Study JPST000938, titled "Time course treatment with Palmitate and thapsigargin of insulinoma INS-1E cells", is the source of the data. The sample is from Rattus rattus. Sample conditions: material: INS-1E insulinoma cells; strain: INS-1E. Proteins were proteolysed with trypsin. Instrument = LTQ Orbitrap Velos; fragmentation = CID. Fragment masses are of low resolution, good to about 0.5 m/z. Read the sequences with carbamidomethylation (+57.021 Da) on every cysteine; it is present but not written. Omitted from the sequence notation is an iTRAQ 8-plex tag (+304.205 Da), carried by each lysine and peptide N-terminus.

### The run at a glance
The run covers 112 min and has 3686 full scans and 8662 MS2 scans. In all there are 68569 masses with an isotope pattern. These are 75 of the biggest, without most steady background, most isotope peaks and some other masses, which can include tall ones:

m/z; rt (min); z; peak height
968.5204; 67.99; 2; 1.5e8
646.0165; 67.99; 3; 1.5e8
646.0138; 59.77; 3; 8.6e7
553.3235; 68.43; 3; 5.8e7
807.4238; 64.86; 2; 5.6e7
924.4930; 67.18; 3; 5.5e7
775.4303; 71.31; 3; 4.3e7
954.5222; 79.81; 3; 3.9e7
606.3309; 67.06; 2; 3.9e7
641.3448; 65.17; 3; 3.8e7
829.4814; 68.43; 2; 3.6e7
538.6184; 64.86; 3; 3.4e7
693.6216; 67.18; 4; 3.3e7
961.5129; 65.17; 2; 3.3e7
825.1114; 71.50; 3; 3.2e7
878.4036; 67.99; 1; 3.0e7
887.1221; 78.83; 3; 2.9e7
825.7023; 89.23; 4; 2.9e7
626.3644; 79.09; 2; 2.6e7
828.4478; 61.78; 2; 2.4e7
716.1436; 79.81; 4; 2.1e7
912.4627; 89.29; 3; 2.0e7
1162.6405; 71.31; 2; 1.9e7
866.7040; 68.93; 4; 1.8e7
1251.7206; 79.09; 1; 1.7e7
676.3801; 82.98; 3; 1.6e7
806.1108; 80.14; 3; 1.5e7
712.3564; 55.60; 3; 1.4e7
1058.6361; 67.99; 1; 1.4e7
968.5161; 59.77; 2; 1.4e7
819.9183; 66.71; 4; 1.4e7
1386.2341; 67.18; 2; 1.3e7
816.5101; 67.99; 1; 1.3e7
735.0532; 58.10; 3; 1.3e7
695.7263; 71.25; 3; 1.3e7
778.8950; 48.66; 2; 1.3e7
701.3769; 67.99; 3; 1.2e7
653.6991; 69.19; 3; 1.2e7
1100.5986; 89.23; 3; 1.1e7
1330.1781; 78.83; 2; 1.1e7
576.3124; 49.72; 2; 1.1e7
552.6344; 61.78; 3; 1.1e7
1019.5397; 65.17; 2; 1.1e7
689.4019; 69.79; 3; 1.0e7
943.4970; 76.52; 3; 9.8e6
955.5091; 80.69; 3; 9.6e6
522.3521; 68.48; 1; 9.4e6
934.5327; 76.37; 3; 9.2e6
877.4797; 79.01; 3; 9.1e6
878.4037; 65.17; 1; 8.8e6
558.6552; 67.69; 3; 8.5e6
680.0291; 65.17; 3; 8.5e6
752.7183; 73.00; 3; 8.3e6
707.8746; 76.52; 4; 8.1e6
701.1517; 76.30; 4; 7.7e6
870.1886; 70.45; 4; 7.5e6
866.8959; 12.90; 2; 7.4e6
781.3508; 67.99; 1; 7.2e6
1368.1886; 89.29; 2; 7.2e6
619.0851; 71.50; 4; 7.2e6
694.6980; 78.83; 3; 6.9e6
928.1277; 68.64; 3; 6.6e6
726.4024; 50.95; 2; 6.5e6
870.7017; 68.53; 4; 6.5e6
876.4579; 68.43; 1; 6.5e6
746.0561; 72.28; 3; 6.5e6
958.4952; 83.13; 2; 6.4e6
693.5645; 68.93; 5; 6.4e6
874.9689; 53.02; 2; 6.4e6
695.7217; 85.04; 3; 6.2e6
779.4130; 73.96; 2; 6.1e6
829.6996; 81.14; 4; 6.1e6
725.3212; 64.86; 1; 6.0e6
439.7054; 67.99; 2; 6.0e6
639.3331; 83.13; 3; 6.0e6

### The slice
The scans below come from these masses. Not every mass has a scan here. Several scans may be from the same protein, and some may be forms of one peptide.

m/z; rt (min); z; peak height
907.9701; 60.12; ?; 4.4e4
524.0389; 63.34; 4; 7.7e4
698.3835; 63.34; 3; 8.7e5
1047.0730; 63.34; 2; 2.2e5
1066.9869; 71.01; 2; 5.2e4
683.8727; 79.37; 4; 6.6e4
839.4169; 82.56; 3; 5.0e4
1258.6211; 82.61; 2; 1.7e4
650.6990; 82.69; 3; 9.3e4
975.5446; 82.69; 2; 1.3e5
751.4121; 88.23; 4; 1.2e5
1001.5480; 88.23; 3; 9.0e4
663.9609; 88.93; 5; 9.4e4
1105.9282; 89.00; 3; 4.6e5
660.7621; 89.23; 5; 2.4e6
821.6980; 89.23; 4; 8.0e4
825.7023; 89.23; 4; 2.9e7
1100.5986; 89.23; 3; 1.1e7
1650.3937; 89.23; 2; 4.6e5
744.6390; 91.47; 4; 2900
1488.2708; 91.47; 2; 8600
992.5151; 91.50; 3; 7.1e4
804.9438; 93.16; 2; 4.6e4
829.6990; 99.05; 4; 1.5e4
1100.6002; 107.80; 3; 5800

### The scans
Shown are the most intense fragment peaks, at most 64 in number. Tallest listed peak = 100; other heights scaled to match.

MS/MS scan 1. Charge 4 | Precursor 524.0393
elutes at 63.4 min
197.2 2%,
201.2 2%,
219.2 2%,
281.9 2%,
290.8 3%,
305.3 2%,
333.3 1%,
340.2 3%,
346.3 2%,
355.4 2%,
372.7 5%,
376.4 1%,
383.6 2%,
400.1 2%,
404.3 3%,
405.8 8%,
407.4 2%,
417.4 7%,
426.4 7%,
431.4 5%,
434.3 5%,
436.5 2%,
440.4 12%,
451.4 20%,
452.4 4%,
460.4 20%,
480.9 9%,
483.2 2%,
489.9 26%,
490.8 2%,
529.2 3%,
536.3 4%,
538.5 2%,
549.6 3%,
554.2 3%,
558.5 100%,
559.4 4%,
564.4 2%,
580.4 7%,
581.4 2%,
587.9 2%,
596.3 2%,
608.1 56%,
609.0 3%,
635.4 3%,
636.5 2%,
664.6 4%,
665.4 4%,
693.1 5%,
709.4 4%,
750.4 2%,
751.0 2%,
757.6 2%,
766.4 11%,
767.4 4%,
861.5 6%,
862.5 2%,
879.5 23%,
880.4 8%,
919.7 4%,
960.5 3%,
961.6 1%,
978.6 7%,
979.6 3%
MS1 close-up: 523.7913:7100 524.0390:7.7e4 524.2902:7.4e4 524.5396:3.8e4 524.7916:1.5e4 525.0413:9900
Matches:
1) ECDGIVPVPLEEK	secure
From: Small ribosomal subunit protein bS6m (Mrps6, F1M6D0, Rattus norvegicus)
What each peak is:
y1 451.4
y2 580.4
y2^2+ 290.8
y5 919.7
y5^2+ 460.4
y7^2+ 558.5
y8^2+ 608.1
y9^2+ 664.6
b4 766.4
b5 879.5
b5^2+ 440.4
b6 978.6
b6^2+ 489.9
b5-H2O 861.5
b6-H2O 960.5
b6-H2O^2+ 480.9
y1 iso1 452.4
y2 iso1 581.4
b4 iso1 767.4
b5-H2O iso1 862.5
b5 iso1 880.4
b6-H2O iso1 961.6
b6 iso1 979.6

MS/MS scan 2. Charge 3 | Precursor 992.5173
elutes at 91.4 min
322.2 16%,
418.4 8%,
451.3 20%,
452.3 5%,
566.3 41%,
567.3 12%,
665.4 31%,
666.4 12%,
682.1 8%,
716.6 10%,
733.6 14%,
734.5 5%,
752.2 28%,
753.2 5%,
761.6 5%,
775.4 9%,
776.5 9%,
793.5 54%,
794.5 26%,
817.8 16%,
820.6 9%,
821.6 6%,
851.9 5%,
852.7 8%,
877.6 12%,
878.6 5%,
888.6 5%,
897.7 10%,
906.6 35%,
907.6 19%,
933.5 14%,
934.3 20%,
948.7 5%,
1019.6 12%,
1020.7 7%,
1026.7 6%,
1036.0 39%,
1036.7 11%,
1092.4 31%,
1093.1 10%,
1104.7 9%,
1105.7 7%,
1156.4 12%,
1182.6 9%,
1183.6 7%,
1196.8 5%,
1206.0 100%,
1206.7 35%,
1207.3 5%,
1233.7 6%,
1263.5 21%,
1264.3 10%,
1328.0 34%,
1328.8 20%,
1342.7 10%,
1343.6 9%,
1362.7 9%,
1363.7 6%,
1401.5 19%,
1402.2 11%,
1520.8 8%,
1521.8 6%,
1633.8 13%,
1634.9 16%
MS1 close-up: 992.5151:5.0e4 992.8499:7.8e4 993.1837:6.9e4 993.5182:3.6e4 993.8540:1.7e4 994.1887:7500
Matches:
1) LTTLSGVQEESALCYLLQVDEFR	secure
From: Cleavage and polyadenylation specificity factor subunit 2 (Cpsf2, A0A0G2KA08, Rattus norvegicus)
What each peak is:
y2 322.2
y3 451.3
y4 566.3
y5 665.4
y6 793.5
y7 906.6
y8 1019.6
y9 1182.6
y10 1342.7
b1 418.4
b4 733.6
b5 820.6
b6 877.6
b8 1104.7
b9 1233.7
b10 1362.7
b10^2+ 682.1
b12 1520.8
b13 1633.8
b13^2+ 817.8
b14^2+ 897.7
b16^2+ 1036.0
b17^2+ 1092.4
b18^2+ 1156.4
b19^2+ 1206.0
b20^2+ 1263.5
b21^2+ 1328.0
b22^2+ 1401.5
y6-H2O 775.4
b11-H2O^2+ 716.6
b12-H2O^2+ 752.2
b16-H2O^2+ 1026.7
b19-H2O^2+ 1196.8
a7 948.7
y3 iso1 452.3
y4 iso1 567.3
y5 iso1 666.4
b4 iso1 734.5
y6 iso1 794.5
b5 iso1 821.6
b6 iso1 878.6
y7 iso1 907.6
y8 iso1 1020.7
b8 iso1 1105.7
y9 iso1 1183.6
y10 iso1 1343.6
b10 iso1 1363.7
b12 iso1 1521.8
b13 iso1 1634.9

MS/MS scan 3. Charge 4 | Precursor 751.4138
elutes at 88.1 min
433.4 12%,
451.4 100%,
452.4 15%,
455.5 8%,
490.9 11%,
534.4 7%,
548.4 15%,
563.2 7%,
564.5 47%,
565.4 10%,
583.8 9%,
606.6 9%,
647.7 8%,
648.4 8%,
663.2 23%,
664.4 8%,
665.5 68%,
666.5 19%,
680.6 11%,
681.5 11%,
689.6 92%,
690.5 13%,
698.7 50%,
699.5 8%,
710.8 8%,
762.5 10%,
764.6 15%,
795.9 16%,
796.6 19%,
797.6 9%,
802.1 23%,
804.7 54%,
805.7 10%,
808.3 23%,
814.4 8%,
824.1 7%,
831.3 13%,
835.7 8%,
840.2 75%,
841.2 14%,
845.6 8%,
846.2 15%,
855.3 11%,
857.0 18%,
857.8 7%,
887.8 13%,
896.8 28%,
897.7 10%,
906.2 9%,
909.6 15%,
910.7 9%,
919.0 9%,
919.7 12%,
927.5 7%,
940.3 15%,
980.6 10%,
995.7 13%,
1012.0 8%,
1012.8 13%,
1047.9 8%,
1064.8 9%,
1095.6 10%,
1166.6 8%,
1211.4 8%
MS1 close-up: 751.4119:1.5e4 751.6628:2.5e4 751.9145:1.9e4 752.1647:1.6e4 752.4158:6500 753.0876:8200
Matches:
1) QTFDLADAQTVLALSECAVTLK	secure
From: Exportin-T (Xpot, A0A8I5ZT11, Rattus norvegicus)
What each peak is:
y1 451.4
y2 564.5
y3 665.5
y4 764.6
y5 835.7
y8^2+ 606.6
y13^2+ 855.3
y16^2+ 1012.0
y17^2+ 1047.9
b1 433.4
b2 534.4
b3 681.5
b4 796.6
b5 909.6
b6 980.6
b7 1095.6
b8 1166.6
b13^2+ 840.2
b14^2+ 896.8
b15^2+ 940.3
y3-NH3 648.4
y10^2+ or b10^2+ 698.7
y12^2+ or b12^2+ 804.7
y6 or b16-H2O^2+ 995.7
y1 iso1 452.4
y2 iso1 565.4
y3 iso1 666.5
b4 iso1 797.6
b5 iso1 910.7

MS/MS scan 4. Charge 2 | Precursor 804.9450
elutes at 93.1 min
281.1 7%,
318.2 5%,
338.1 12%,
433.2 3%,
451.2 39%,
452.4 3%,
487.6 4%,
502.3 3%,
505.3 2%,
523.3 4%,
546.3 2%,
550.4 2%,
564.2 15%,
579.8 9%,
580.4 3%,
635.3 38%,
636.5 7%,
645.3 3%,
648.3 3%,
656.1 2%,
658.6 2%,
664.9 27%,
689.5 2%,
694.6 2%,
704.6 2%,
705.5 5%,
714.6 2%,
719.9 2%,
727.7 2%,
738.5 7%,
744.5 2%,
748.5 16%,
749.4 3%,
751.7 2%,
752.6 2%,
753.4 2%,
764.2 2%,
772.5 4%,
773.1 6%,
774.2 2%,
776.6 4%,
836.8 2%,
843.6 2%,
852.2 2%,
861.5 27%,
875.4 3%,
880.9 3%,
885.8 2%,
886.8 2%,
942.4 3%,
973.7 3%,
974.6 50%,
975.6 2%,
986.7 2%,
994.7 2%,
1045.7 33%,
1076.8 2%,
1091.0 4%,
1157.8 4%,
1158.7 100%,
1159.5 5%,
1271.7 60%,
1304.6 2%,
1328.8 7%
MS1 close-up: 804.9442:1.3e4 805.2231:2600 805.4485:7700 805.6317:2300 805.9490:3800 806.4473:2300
Matches:
1) SLQDIIAILGM[Oxidation]D	secure
From: ATP synthase F(1) complex catalytic subunit beta, mitochondrial (Atp5f1b, P10719, Rattus norvegicus)
What each peak is:
y2 281.1
y3 338.1
y4 451.2
y5 564.2
y6 635.3
b2 505.3
b6 974.6
b7 1045.7
b8 1158.7
b9 1271.7
b10 1328.8
y4-H2O 433.2
y5-H2O 546.3
b4 or y7 748.5
y8 or b5 861.5
y6 iso1 636.5
b6 iso1 975.6

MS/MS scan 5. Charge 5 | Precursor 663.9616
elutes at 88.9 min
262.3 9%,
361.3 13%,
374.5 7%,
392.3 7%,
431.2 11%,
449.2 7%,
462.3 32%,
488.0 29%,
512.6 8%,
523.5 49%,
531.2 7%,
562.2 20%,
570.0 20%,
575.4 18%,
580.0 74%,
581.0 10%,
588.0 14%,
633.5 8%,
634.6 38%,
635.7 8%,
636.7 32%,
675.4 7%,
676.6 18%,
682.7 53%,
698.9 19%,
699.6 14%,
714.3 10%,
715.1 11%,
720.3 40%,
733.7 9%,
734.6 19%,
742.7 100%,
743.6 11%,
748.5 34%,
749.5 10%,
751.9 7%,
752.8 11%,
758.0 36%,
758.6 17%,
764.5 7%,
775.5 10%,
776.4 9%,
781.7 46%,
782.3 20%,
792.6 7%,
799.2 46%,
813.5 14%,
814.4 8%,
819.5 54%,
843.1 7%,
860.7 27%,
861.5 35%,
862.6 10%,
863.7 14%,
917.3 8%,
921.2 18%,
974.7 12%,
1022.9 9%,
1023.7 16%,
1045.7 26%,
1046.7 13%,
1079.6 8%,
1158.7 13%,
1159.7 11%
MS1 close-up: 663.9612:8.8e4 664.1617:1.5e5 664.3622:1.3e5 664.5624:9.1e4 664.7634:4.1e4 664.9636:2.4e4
Compared with scan 4, the neutral mass is about 1706.90 Da heavier. Shared peaks include scan 4's b6, b7 and b8.
Matches:
1) SLQDIIAILGM[Dioxidation]DELSEEDKLTVSR	probable
From: ATP synthase F(1) complex catalytic subunit beta, mitochondrial (Atp5f1b, P10719, Rattus norvegicus)
What each peak is:
y2 262.3
y3 361.3
y4 462.3
y5 575.4
y10^2+ 734.6
y15^2+ 1022.9
y15^3+ 682.7
y16^2+ 1079.6
y16^3+ 720.3
y17^3+ 758.0
y18^3+ 781.7
y19^3+ 819.5
b1 392.3
b3 633.5
b4 748.5
b5 861.5
b6 974.7
b7 1045.7
b7^2+ 523.5
b8 1158.7
b9^2+ 636.7
b4 iso1 749.5
b5 iso1 862.6
b7 iso1 1046.7
b8 iso1 1159.7

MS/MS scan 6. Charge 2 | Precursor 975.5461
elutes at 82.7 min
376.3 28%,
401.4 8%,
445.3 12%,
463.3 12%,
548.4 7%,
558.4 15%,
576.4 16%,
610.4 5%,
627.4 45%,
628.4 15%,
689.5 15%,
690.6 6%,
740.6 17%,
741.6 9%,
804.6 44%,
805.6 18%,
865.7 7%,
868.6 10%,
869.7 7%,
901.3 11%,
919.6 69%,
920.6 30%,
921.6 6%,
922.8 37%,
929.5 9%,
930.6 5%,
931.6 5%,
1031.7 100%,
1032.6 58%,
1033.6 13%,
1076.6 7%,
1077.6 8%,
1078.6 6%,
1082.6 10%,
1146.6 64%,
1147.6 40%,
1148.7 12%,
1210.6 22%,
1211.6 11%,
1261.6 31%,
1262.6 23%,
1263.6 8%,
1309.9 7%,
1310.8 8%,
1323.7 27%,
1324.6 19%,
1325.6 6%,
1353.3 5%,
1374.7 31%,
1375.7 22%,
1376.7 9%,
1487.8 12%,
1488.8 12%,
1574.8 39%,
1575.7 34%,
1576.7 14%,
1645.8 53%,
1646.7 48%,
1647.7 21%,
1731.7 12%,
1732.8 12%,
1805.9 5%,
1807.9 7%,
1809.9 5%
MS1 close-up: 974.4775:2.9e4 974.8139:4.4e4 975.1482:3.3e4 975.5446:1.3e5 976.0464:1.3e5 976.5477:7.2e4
Matches:
1) ASLLDDYQLPEILR	secure
From: ATP-dependent DNA/RNA helicase DHX36 (Dhx36, D4A2Z8, Rattus norvegicus)
What each peak is:
y3 401.4
y5 627.4
y6 740.6
y7 868.6
y8 1031.7
y9 1146.6
y10 1261.6
y11 1374.7
y12 1487.8
y13 1574.8
b1 376.3
b2 463.3
b3 576.4
b4 689.5
b5 804.6
b6 919.6
b7 1082.6
b8 1210.6
b9 1323.7
y5-NH3 610.4
b2-H2O 445.3
b3-H2O 558.4
a3 548.4
y5 iso1 628.4
b4 iso1 690.6
y6 iso1 741.6
b5 iso1 805.6
b6 iso1 920.6
y8 iso1 1032.6
y9 iso1 1147.6
b8 iso1 1211.6
y10 iso1 1262.6
b9 iso1 1324.6
y11 iso1 1375.7
y12 iso1 1488.8
y13 iso1 1575.7

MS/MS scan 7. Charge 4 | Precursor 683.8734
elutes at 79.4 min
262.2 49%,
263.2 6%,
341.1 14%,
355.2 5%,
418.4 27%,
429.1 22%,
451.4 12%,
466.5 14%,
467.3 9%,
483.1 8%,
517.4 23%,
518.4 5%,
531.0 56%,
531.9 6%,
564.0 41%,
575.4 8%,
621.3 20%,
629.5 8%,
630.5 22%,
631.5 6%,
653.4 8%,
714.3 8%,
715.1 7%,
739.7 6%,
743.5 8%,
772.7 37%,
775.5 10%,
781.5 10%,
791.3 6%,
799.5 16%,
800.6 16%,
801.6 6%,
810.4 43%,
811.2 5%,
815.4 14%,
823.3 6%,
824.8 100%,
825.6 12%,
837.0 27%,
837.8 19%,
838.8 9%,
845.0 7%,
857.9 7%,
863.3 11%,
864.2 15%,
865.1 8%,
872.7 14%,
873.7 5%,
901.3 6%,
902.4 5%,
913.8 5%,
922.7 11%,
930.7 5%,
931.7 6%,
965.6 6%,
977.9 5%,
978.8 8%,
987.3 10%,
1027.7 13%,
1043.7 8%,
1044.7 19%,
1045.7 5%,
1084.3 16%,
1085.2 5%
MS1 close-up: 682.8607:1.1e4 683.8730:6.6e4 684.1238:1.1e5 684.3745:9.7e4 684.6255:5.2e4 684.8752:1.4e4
Matches:
1) LVIIEGDLERTEERAELAESR	secure
From: Tropomyosin alpha-3 chain (Tpm3, Q63610, Rattus norvegicus)
What each peak is:
y2 262.2
y5 575.4
y7 775.5
y8^2+ 466.5
y9^2+ 531.0
y12^3+ 483.1
y14^2+ 845.0
y14^3+ 564.0
y16^3+ 621.3
b1 418.4
b2 517.4
b3 630.5
b4 743.5
b5 872.7
b7 1044.7
b12^2+ 837.0
b18^3+ 781.5
b19^3+ 824.8
b11^2+ or y20^3+ 772.7
b2 iso1 518.4
b3 iso1 631.5
b5 iso1 873.7
b7 iso1 1045.7

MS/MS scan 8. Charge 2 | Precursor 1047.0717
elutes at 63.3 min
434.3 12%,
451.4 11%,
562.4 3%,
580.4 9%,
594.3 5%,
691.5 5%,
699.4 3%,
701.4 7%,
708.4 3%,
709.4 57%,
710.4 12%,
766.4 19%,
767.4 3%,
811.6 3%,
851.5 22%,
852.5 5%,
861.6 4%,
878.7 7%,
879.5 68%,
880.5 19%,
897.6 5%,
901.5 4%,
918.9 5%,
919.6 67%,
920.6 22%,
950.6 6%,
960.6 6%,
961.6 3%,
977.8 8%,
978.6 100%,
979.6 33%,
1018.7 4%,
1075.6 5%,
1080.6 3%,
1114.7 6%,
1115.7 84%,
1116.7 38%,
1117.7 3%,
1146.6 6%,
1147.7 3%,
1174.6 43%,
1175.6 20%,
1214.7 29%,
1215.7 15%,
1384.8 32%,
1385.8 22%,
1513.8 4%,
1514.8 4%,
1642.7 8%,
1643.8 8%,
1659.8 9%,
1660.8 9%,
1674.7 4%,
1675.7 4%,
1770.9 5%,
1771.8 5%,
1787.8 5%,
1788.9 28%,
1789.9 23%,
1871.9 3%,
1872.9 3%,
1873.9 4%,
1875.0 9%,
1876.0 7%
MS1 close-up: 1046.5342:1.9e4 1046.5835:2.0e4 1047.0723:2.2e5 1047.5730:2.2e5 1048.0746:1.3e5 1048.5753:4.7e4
Same neutral mass as scan 1, at another charge and at about the same time. Shared peaks include scan 1's b4, b5, b6, y1, y2 and y5.
Matches:
1) ECDGIVPVPLEEK	secure
From: Small ribosomal subunit protein bS6m (Mrps6, F1M6D0, Rattus norvegicus)
What each peak is:
y1 451.4
y2 580.4
y5 919.6
y6 1018.7
y7 1115.7
y8 1214.7
y12 1659.8
b1 434.3
b2 594.3
b4 766.4
b5 879.5
b6 978.6
b7 1075.6
b8 1174.6
b11 1513.8
b12 1642.7
y2-H2O 562.4
y5-H2O 901.5
b5-H2O 861.6
b6-H2O 960.6
a5 851.5
a6 950.6
a8 1146.6
b3 or y3 709.4
y10 or b10 1384.8
b4 iso1 767.4
b5 iso1 880.5
y5 iso1 920.6
b6-H2O iso1 961.6
b6 iso1 979.6
y7 iso1 1116.7
b8 iso1 1175.6
y8 iso1 1215.7
b11 iso1 1514.8
b12 iso1 1643.8
y12 iso1 1660.8

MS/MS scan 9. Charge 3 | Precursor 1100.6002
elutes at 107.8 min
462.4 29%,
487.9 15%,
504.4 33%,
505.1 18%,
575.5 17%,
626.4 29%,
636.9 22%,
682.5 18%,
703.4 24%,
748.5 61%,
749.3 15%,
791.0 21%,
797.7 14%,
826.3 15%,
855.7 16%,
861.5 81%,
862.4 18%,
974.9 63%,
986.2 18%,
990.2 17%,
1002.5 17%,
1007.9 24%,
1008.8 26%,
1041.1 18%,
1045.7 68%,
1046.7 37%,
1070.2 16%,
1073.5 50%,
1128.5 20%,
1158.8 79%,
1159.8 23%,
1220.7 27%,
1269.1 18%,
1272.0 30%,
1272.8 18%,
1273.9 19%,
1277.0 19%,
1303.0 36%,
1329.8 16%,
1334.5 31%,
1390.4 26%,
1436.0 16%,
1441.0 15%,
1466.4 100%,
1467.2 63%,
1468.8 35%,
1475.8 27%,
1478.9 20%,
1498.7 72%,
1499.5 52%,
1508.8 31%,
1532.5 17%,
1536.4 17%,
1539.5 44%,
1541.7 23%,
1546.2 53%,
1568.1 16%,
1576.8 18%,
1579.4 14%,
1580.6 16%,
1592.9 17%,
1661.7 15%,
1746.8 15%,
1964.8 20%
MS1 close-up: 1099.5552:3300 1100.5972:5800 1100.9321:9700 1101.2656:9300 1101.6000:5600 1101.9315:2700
Relative to scan 4, this peptide measures about 1690.90 Da heavier. The peaks in common include that scan's b6, b7, b8 and b9.
Matches:
1) SLQDIIAILGM[Oxidation]DELSEEDKLTVSR	secure
From: ATP synthase F(1) complex catalytic subunit beta, mitochondrial (Atp5f1b, P10719, Rattus norvegicus)
What each peak is:
y4 462.4
y5 575.5
y6 1007.9
y6^2+ 504.4
y8^2+ 626.4
y11^2+ 791.0
y12^2+ 855.7
y17^2+ 1128.5
y20^2+ 1277.0
y21^2+ 1334.5
b4 748.5
b5 861.5
b6 974.9
b6^2+ 487.9
b7 1045.7
b8 1158.8
b9 1272.0
b11 1475.8
b5 iso1 862.4
b7 iso1 1046.7
b8 iso1 1159.8
b9 iso1 1272.8

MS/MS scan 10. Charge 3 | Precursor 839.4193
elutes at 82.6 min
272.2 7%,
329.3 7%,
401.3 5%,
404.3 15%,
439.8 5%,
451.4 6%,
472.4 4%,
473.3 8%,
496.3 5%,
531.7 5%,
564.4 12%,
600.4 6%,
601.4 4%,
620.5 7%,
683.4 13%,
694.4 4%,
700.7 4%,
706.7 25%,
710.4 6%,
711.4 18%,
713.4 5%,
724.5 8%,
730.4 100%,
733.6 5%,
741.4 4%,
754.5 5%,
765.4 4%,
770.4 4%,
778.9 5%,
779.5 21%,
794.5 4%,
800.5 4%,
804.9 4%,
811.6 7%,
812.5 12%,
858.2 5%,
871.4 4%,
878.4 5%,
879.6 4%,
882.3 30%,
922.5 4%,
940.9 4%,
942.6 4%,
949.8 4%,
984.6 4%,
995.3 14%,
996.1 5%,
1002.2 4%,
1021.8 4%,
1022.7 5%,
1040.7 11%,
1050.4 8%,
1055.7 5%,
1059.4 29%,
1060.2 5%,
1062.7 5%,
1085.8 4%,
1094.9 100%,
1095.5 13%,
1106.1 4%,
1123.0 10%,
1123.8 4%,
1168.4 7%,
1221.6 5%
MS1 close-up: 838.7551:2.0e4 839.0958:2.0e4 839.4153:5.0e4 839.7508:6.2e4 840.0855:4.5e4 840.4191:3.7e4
Matches:
1) GFQQILAGDYDHLPEQAFY	secure
From: ATP synthase F(1) complex catalytic subunit beta, mitochondrial (Atp5f1b, P10719, Rattus norvegicus)
What each peak is:
y2 329.3
b4 765.4
b5 878.4
b7 1062.7
b13^2+ 882.3
b15^2+ 995.3
b16^2+ 1059.4
b17^2+ 1094.9

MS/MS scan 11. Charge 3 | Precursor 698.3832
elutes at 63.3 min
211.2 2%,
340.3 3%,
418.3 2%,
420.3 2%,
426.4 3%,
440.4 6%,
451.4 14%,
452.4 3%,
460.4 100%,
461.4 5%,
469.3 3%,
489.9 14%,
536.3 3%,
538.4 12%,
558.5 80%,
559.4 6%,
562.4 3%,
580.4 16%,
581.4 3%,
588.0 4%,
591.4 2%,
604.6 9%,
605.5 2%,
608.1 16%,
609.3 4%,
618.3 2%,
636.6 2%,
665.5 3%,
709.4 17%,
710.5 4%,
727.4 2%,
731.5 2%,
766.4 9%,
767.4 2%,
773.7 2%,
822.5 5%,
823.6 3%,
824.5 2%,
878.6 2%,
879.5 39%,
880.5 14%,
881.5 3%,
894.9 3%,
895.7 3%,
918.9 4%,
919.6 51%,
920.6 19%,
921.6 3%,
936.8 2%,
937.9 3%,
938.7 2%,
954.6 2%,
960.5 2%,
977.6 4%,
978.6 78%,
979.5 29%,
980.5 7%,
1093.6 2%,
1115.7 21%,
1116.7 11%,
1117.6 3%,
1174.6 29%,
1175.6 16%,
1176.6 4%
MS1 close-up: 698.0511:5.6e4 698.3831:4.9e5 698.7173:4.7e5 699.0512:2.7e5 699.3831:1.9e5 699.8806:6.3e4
The same neutral mass as scan 1, at another charge and at about the same time. Recurring here: scan 1's b6, b6^2+, y1, y2, y5, y5^2+, y7^2+ and y8^2+.
Matches:
1) ECDGIVPVPLEEK	secure
From: Small ribosomal subunit protein bS6m (Mrps6, F1M6D0, Rattus norvegicus)
What each peak is:
y1 451.4
y2 580.4
y3 709.4
y5 919.6
y5^2+ 460.4
y7 1115.7
y7^2+ 558.5
y8^2+ 608.1
b4 766.4
b5 879.5
b6 978.6
b6^2+ 489.9
b7^2+ 538.4
b8 1174.6
b8^2+ 588.0
b9^2+ 636.6
y2-H2O 562.4
b6-H2O 960.5
y1 iso1 452.4
y2 iso1 581.4
y3 iso1 710.5
b4 iso1 767.4
b5 iso1 880.5
y5 iso1 920.6
b6 iso1 979.5
y7 iso1 1116.7
b8 iso1 1175.6

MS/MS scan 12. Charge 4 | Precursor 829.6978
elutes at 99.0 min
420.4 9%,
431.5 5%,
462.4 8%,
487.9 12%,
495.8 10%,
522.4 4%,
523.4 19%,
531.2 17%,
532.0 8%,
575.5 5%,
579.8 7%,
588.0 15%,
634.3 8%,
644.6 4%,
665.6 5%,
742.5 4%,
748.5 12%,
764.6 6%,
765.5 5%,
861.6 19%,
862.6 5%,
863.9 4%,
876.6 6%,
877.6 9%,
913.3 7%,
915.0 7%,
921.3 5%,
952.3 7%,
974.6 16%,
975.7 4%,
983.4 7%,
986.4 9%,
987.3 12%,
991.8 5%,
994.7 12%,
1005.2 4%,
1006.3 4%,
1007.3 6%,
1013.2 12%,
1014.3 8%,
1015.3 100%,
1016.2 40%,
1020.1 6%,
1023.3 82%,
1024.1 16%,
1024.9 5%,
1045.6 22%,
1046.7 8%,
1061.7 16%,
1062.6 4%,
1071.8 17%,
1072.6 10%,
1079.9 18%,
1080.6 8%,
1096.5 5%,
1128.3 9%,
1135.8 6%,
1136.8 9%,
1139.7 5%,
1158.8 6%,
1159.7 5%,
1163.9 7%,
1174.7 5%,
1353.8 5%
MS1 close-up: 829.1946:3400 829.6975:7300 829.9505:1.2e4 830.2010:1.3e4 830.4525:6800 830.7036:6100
Same neutral mass as scan 5, at another charge, but 10 min later. The peaks in common include that scan's b6, b7, b7^2+, b8, y4, y5, y15^2+ and y16^2+.
Matches:
1) SLQDIIAILGM[Dioxidation]DELSEEDKLTVSR	favoured
From: ATP synthase F(1) complex catalytic subunit beta, mitochondrial (Atp5f1b, P10719, Rattus norvegicus), if the peptide is right
What each peak is:
y4 462.4
y5 575.5
y13^2+ 913.3
y14^2+ 994.7
y15^2+ 1023.3
y16^2+ 1079.9
b4 748.5
b5 861.6
b6 974.6
b6^2+ 487.9
b7 1045.6
b7^2+ 523.4
b8 1158.8
b5 iso1 862.6
b6 iso1 975.7
b7 iso1 1046.7
b8 iso1 1159.7

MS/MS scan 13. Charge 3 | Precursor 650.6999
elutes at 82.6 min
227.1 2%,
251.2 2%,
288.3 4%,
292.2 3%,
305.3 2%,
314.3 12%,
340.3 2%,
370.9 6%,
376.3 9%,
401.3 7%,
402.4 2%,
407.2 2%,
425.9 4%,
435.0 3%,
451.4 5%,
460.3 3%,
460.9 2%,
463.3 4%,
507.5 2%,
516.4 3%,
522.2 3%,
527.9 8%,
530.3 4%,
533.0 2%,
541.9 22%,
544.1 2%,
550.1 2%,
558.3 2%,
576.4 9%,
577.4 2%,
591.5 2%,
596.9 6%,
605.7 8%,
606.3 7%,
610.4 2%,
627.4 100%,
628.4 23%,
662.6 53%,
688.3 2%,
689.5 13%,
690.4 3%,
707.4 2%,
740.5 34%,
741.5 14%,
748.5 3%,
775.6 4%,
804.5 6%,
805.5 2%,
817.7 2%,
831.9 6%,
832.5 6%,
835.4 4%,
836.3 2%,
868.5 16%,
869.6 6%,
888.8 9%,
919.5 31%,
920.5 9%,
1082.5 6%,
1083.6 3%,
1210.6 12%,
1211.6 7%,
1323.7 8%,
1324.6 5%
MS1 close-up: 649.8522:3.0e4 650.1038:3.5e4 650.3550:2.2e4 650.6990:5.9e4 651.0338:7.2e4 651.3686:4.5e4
Same neutral mass as scan 6, in a different charge state and at about the same time. Shared peaks include that scan's b6, b7, b8, b9, y3, y5, y6 and y7.
Matches:
1) ASLLDDYQLPEILR	secure
From: ATP-dependent DNA/RNA helicase DHX36 (Dhx36, D4A2Z8, Rattus norvegicus)
What each peak is:
y2 288.3
y3 401.3
y4 530.3
y5 627.4
y5^2+ 314.3
y6 740.5
y6^2+ 370.9
y7 868.5
y7^2+ 435.0
y8^2+ 516.4
b1 376.3
b2 463.3
b3 576.4
b4 689.5
b5 804.5
b6 919.5
b7 1082.5
b7^2+ 541.9
b8 1210.6
b9 1323.7
b9^2+ 662.6
b11^2+ 775.6
b12^2+ 831.9
b13^2+ 888.8
y5-NH3 610.4
y7-H2O^2+ 425.9
b8-H2O^2+ 596.9
y3 iso1 402.4
b3 iso1 577.4
y5 iso1 628.4
b4 iso1 690.4
y6 iso1 741.5
b5 iso1 805.5
y7 iso1 869.6
b6 iso1 920.5
b7 iso1 1083.6
b8 iso1 1211.6
b9 iso1 1324.6

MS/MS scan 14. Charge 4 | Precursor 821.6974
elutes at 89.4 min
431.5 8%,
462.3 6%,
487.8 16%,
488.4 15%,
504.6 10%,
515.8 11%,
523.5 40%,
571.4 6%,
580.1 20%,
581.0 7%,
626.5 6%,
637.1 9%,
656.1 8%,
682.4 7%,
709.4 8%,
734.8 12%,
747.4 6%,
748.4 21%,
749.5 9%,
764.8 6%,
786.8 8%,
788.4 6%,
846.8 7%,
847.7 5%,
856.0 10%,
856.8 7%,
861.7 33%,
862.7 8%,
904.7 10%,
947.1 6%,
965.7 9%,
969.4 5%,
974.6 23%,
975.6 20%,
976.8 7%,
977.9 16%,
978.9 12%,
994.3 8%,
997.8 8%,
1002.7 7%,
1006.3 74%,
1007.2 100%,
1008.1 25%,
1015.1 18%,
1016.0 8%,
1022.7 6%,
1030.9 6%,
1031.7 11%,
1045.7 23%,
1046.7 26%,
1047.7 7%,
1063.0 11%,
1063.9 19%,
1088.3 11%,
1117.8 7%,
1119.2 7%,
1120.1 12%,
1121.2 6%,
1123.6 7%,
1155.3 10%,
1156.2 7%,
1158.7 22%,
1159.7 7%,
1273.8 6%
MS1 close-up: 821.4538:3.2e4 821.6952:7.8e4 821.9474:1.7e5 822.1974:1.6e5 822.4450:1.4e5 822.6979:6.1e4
Compared with scan 9, this peptide measures about 16.02 Da lighter. Recurring here: that scan's b4, b5, b6, b7, b8, y4, y6^2+ and y8^2+. Shifted by that mass, divided by the ion's charge: that scan's y17^2+ to 1120.1.
Matches:
1) SLQDIIAILGMDELSEEDKLTVSR	probable
From: ATP synthase F(1) complex catalytic subunit beta, mitochondrial (Atp5f1b, P10719, Rattus norvegicus)
What each peak is:
y4 462.3
y6^2+ 504.6
y8^2+ 626.5
y15^2+ 1007.2
y16^2+ 1063.9
y17^2+ 1120.1
b4 748.4
b5 861.7
b5^2+ 431.5
b6 974.6
b7 1045.7
b7^2+ 523.5
b8 1158.7
b8^2+ 580.1
b4 iso1 749.5
b5 iso1 862.7
b8 iso1 1159.7

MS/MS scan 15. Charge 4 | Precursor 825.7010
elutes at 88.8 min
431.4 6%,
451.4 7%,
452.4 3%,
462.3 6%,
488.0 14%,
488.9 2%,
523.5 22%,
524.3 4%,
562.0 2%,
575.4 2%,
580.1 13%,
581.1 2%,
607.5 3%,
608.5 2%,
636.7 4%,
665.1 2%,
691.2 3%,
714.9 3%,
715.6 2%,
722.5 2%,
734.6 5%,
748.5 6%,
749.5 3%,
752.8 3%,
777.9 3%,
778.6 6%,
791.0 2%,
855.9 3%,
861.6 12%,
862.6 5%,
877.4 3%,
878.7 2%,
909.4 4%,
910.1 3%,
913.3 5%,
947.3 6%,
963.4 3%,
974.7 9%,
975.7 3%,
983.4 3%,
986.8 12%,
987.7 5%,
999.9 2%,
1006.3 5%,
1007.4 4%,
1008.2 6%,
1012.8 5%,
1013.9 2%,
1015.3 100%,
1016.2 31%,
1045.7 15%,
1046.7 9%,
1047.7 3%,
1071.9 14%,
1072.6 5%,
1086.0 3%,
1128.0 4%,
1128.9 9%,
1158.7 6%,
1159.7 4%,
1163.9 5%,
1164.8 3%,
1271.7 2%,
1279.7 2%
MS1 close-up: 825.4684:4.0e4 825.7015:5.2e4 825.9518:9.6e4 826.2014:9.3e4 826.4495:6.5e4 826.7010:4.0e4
The same neutral mass as scan 9, in a different charge state, but 19 min earlier. The peaks in common include that scan's b4, b5, b6, b6^2+, b7, b8, y4 and y5.
Matches:
1) SLQDIIAILGM[Oxidation]DELSEEDKLTVSR	secure
From: ATP synthase F(1) complex catalytic subunit beta, mitochondrial (Atp5f1b, P10719, Rattus norvegicus)
What each peak is:
y4 462.3
y5 575.4
y14^2+ 986.8
y15^2+ 1015.3
y16^2+ 1071.9
b4 748.5
b5 861.6
b6 974.7
b6^2+ 488.0
b7 1045.7
b7^2+ 523.5
b8 1158.7
b8^2+ 580.1
b4 iso1 749.5
b5 iso1 862.6
b6 iso1 975.7
b7 iso1 1046.7
b8 iso1 1159.7

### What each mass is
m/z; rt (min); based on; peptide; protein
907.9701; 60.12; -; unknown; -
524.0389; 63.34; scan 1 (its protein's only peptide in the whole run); ECDGIVPVPLEEK; Mrps6 (rests on one peptide)
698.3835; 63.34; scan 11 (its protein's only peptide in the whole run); ECDGIVPVPLEEK; Mrps6 (rests on one peptide)
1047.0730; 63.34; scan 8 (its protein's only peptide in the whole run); ECDGIVPVPLEEK; Mrps6 (rests on one peptide)
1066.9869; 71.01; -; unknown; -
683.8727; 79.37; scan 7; LVIIEGDLERTEERAELAESR; Tpm3
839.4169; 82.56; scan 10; GFQQILAGDYDHLPEQAFY; Atp5f1b
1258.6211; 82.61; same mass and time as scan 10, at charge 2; GFQQILAGDYDHLPEQAFY; Atp5f1b
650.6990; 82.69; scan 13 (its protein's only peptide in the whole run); ASLLDDYQLPEILR; Dhx36 (rests on one peptide)
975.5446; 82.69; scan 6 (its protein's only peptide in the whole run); ASLLDDYQLPEILR; Dhx36 (rests on one peptide)
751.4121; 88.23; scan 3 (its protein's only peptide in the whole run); QTFDLADAQTVLALSECAVTLK; Xpot (rests on one peptide)
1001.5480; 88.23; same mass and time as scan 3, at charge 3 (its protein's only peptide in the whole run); QTFDLADAQTVLALSECAVTLK; Xpot (rests on one peptide)
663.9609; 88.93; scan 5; SLQDIIAILGM[Dioxidation]DELSEEDKLTVSR; Atp5f1b
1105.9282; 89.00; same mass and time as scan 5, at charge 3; SLQDIIAILGM[Dioxidation]DELSEEDKLTVSR; Atp5f1b
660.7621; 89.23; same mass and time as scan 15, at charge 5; SLQDIIAILGM[Oxidation]DELSEEDKLTVSR; Atp5f1b
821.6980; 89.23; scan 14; SLQDIIAILGMDELSEEDKLTVSR; Atp5f1b
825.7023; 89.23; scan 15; SLQDIIAILGM[Oxidation]DELSEEDKLTVSR; Atp5f1b
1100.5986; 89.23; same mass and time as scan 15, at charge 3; SLQDIIAILGM[Oxidation]DELSEEDKLTVSR; Atp5f1b
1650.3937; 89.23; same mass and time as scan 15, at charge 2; SLQDIIAILGM[Oxidation]DELSEEDKLTVSR; Atp5f1b
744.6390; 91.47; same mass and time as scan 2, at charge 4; LTTLSGVQEESALCYLLQVDEFR; Cpsf2
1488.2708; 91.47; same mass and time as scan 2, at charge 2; LTTLSGVQEESALCYLLQVDEFR; Cpsf2
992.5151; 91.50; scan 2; LTTLSGVQEESALCYLLQVDEFR; Cpsf2
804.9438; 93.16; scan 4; SLQDIIAILGM[Oxidation]D; Atp5f1b
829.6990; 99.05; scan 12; SLQDIIAILGM[Dioxidation]DELSEEDKLTVSR (uncertain); Atp5f1b, if the peptide is right
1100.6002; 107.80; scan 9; SLQDIIAILGM[Oxidation]DELSEEDKLTVSR; Atp5f1b

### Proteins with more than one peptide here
- Scans 4, 5, 9, 10, 14 and 15: 3 peptides of ATP synthase F(1) complex catalytic subunit beta, mitochondrial (Atp5f1b, P10719, Rattus norvegicus). These scans cover residues 433-456 and 490-508 of its 529 residues. Scan 12 may belong here too.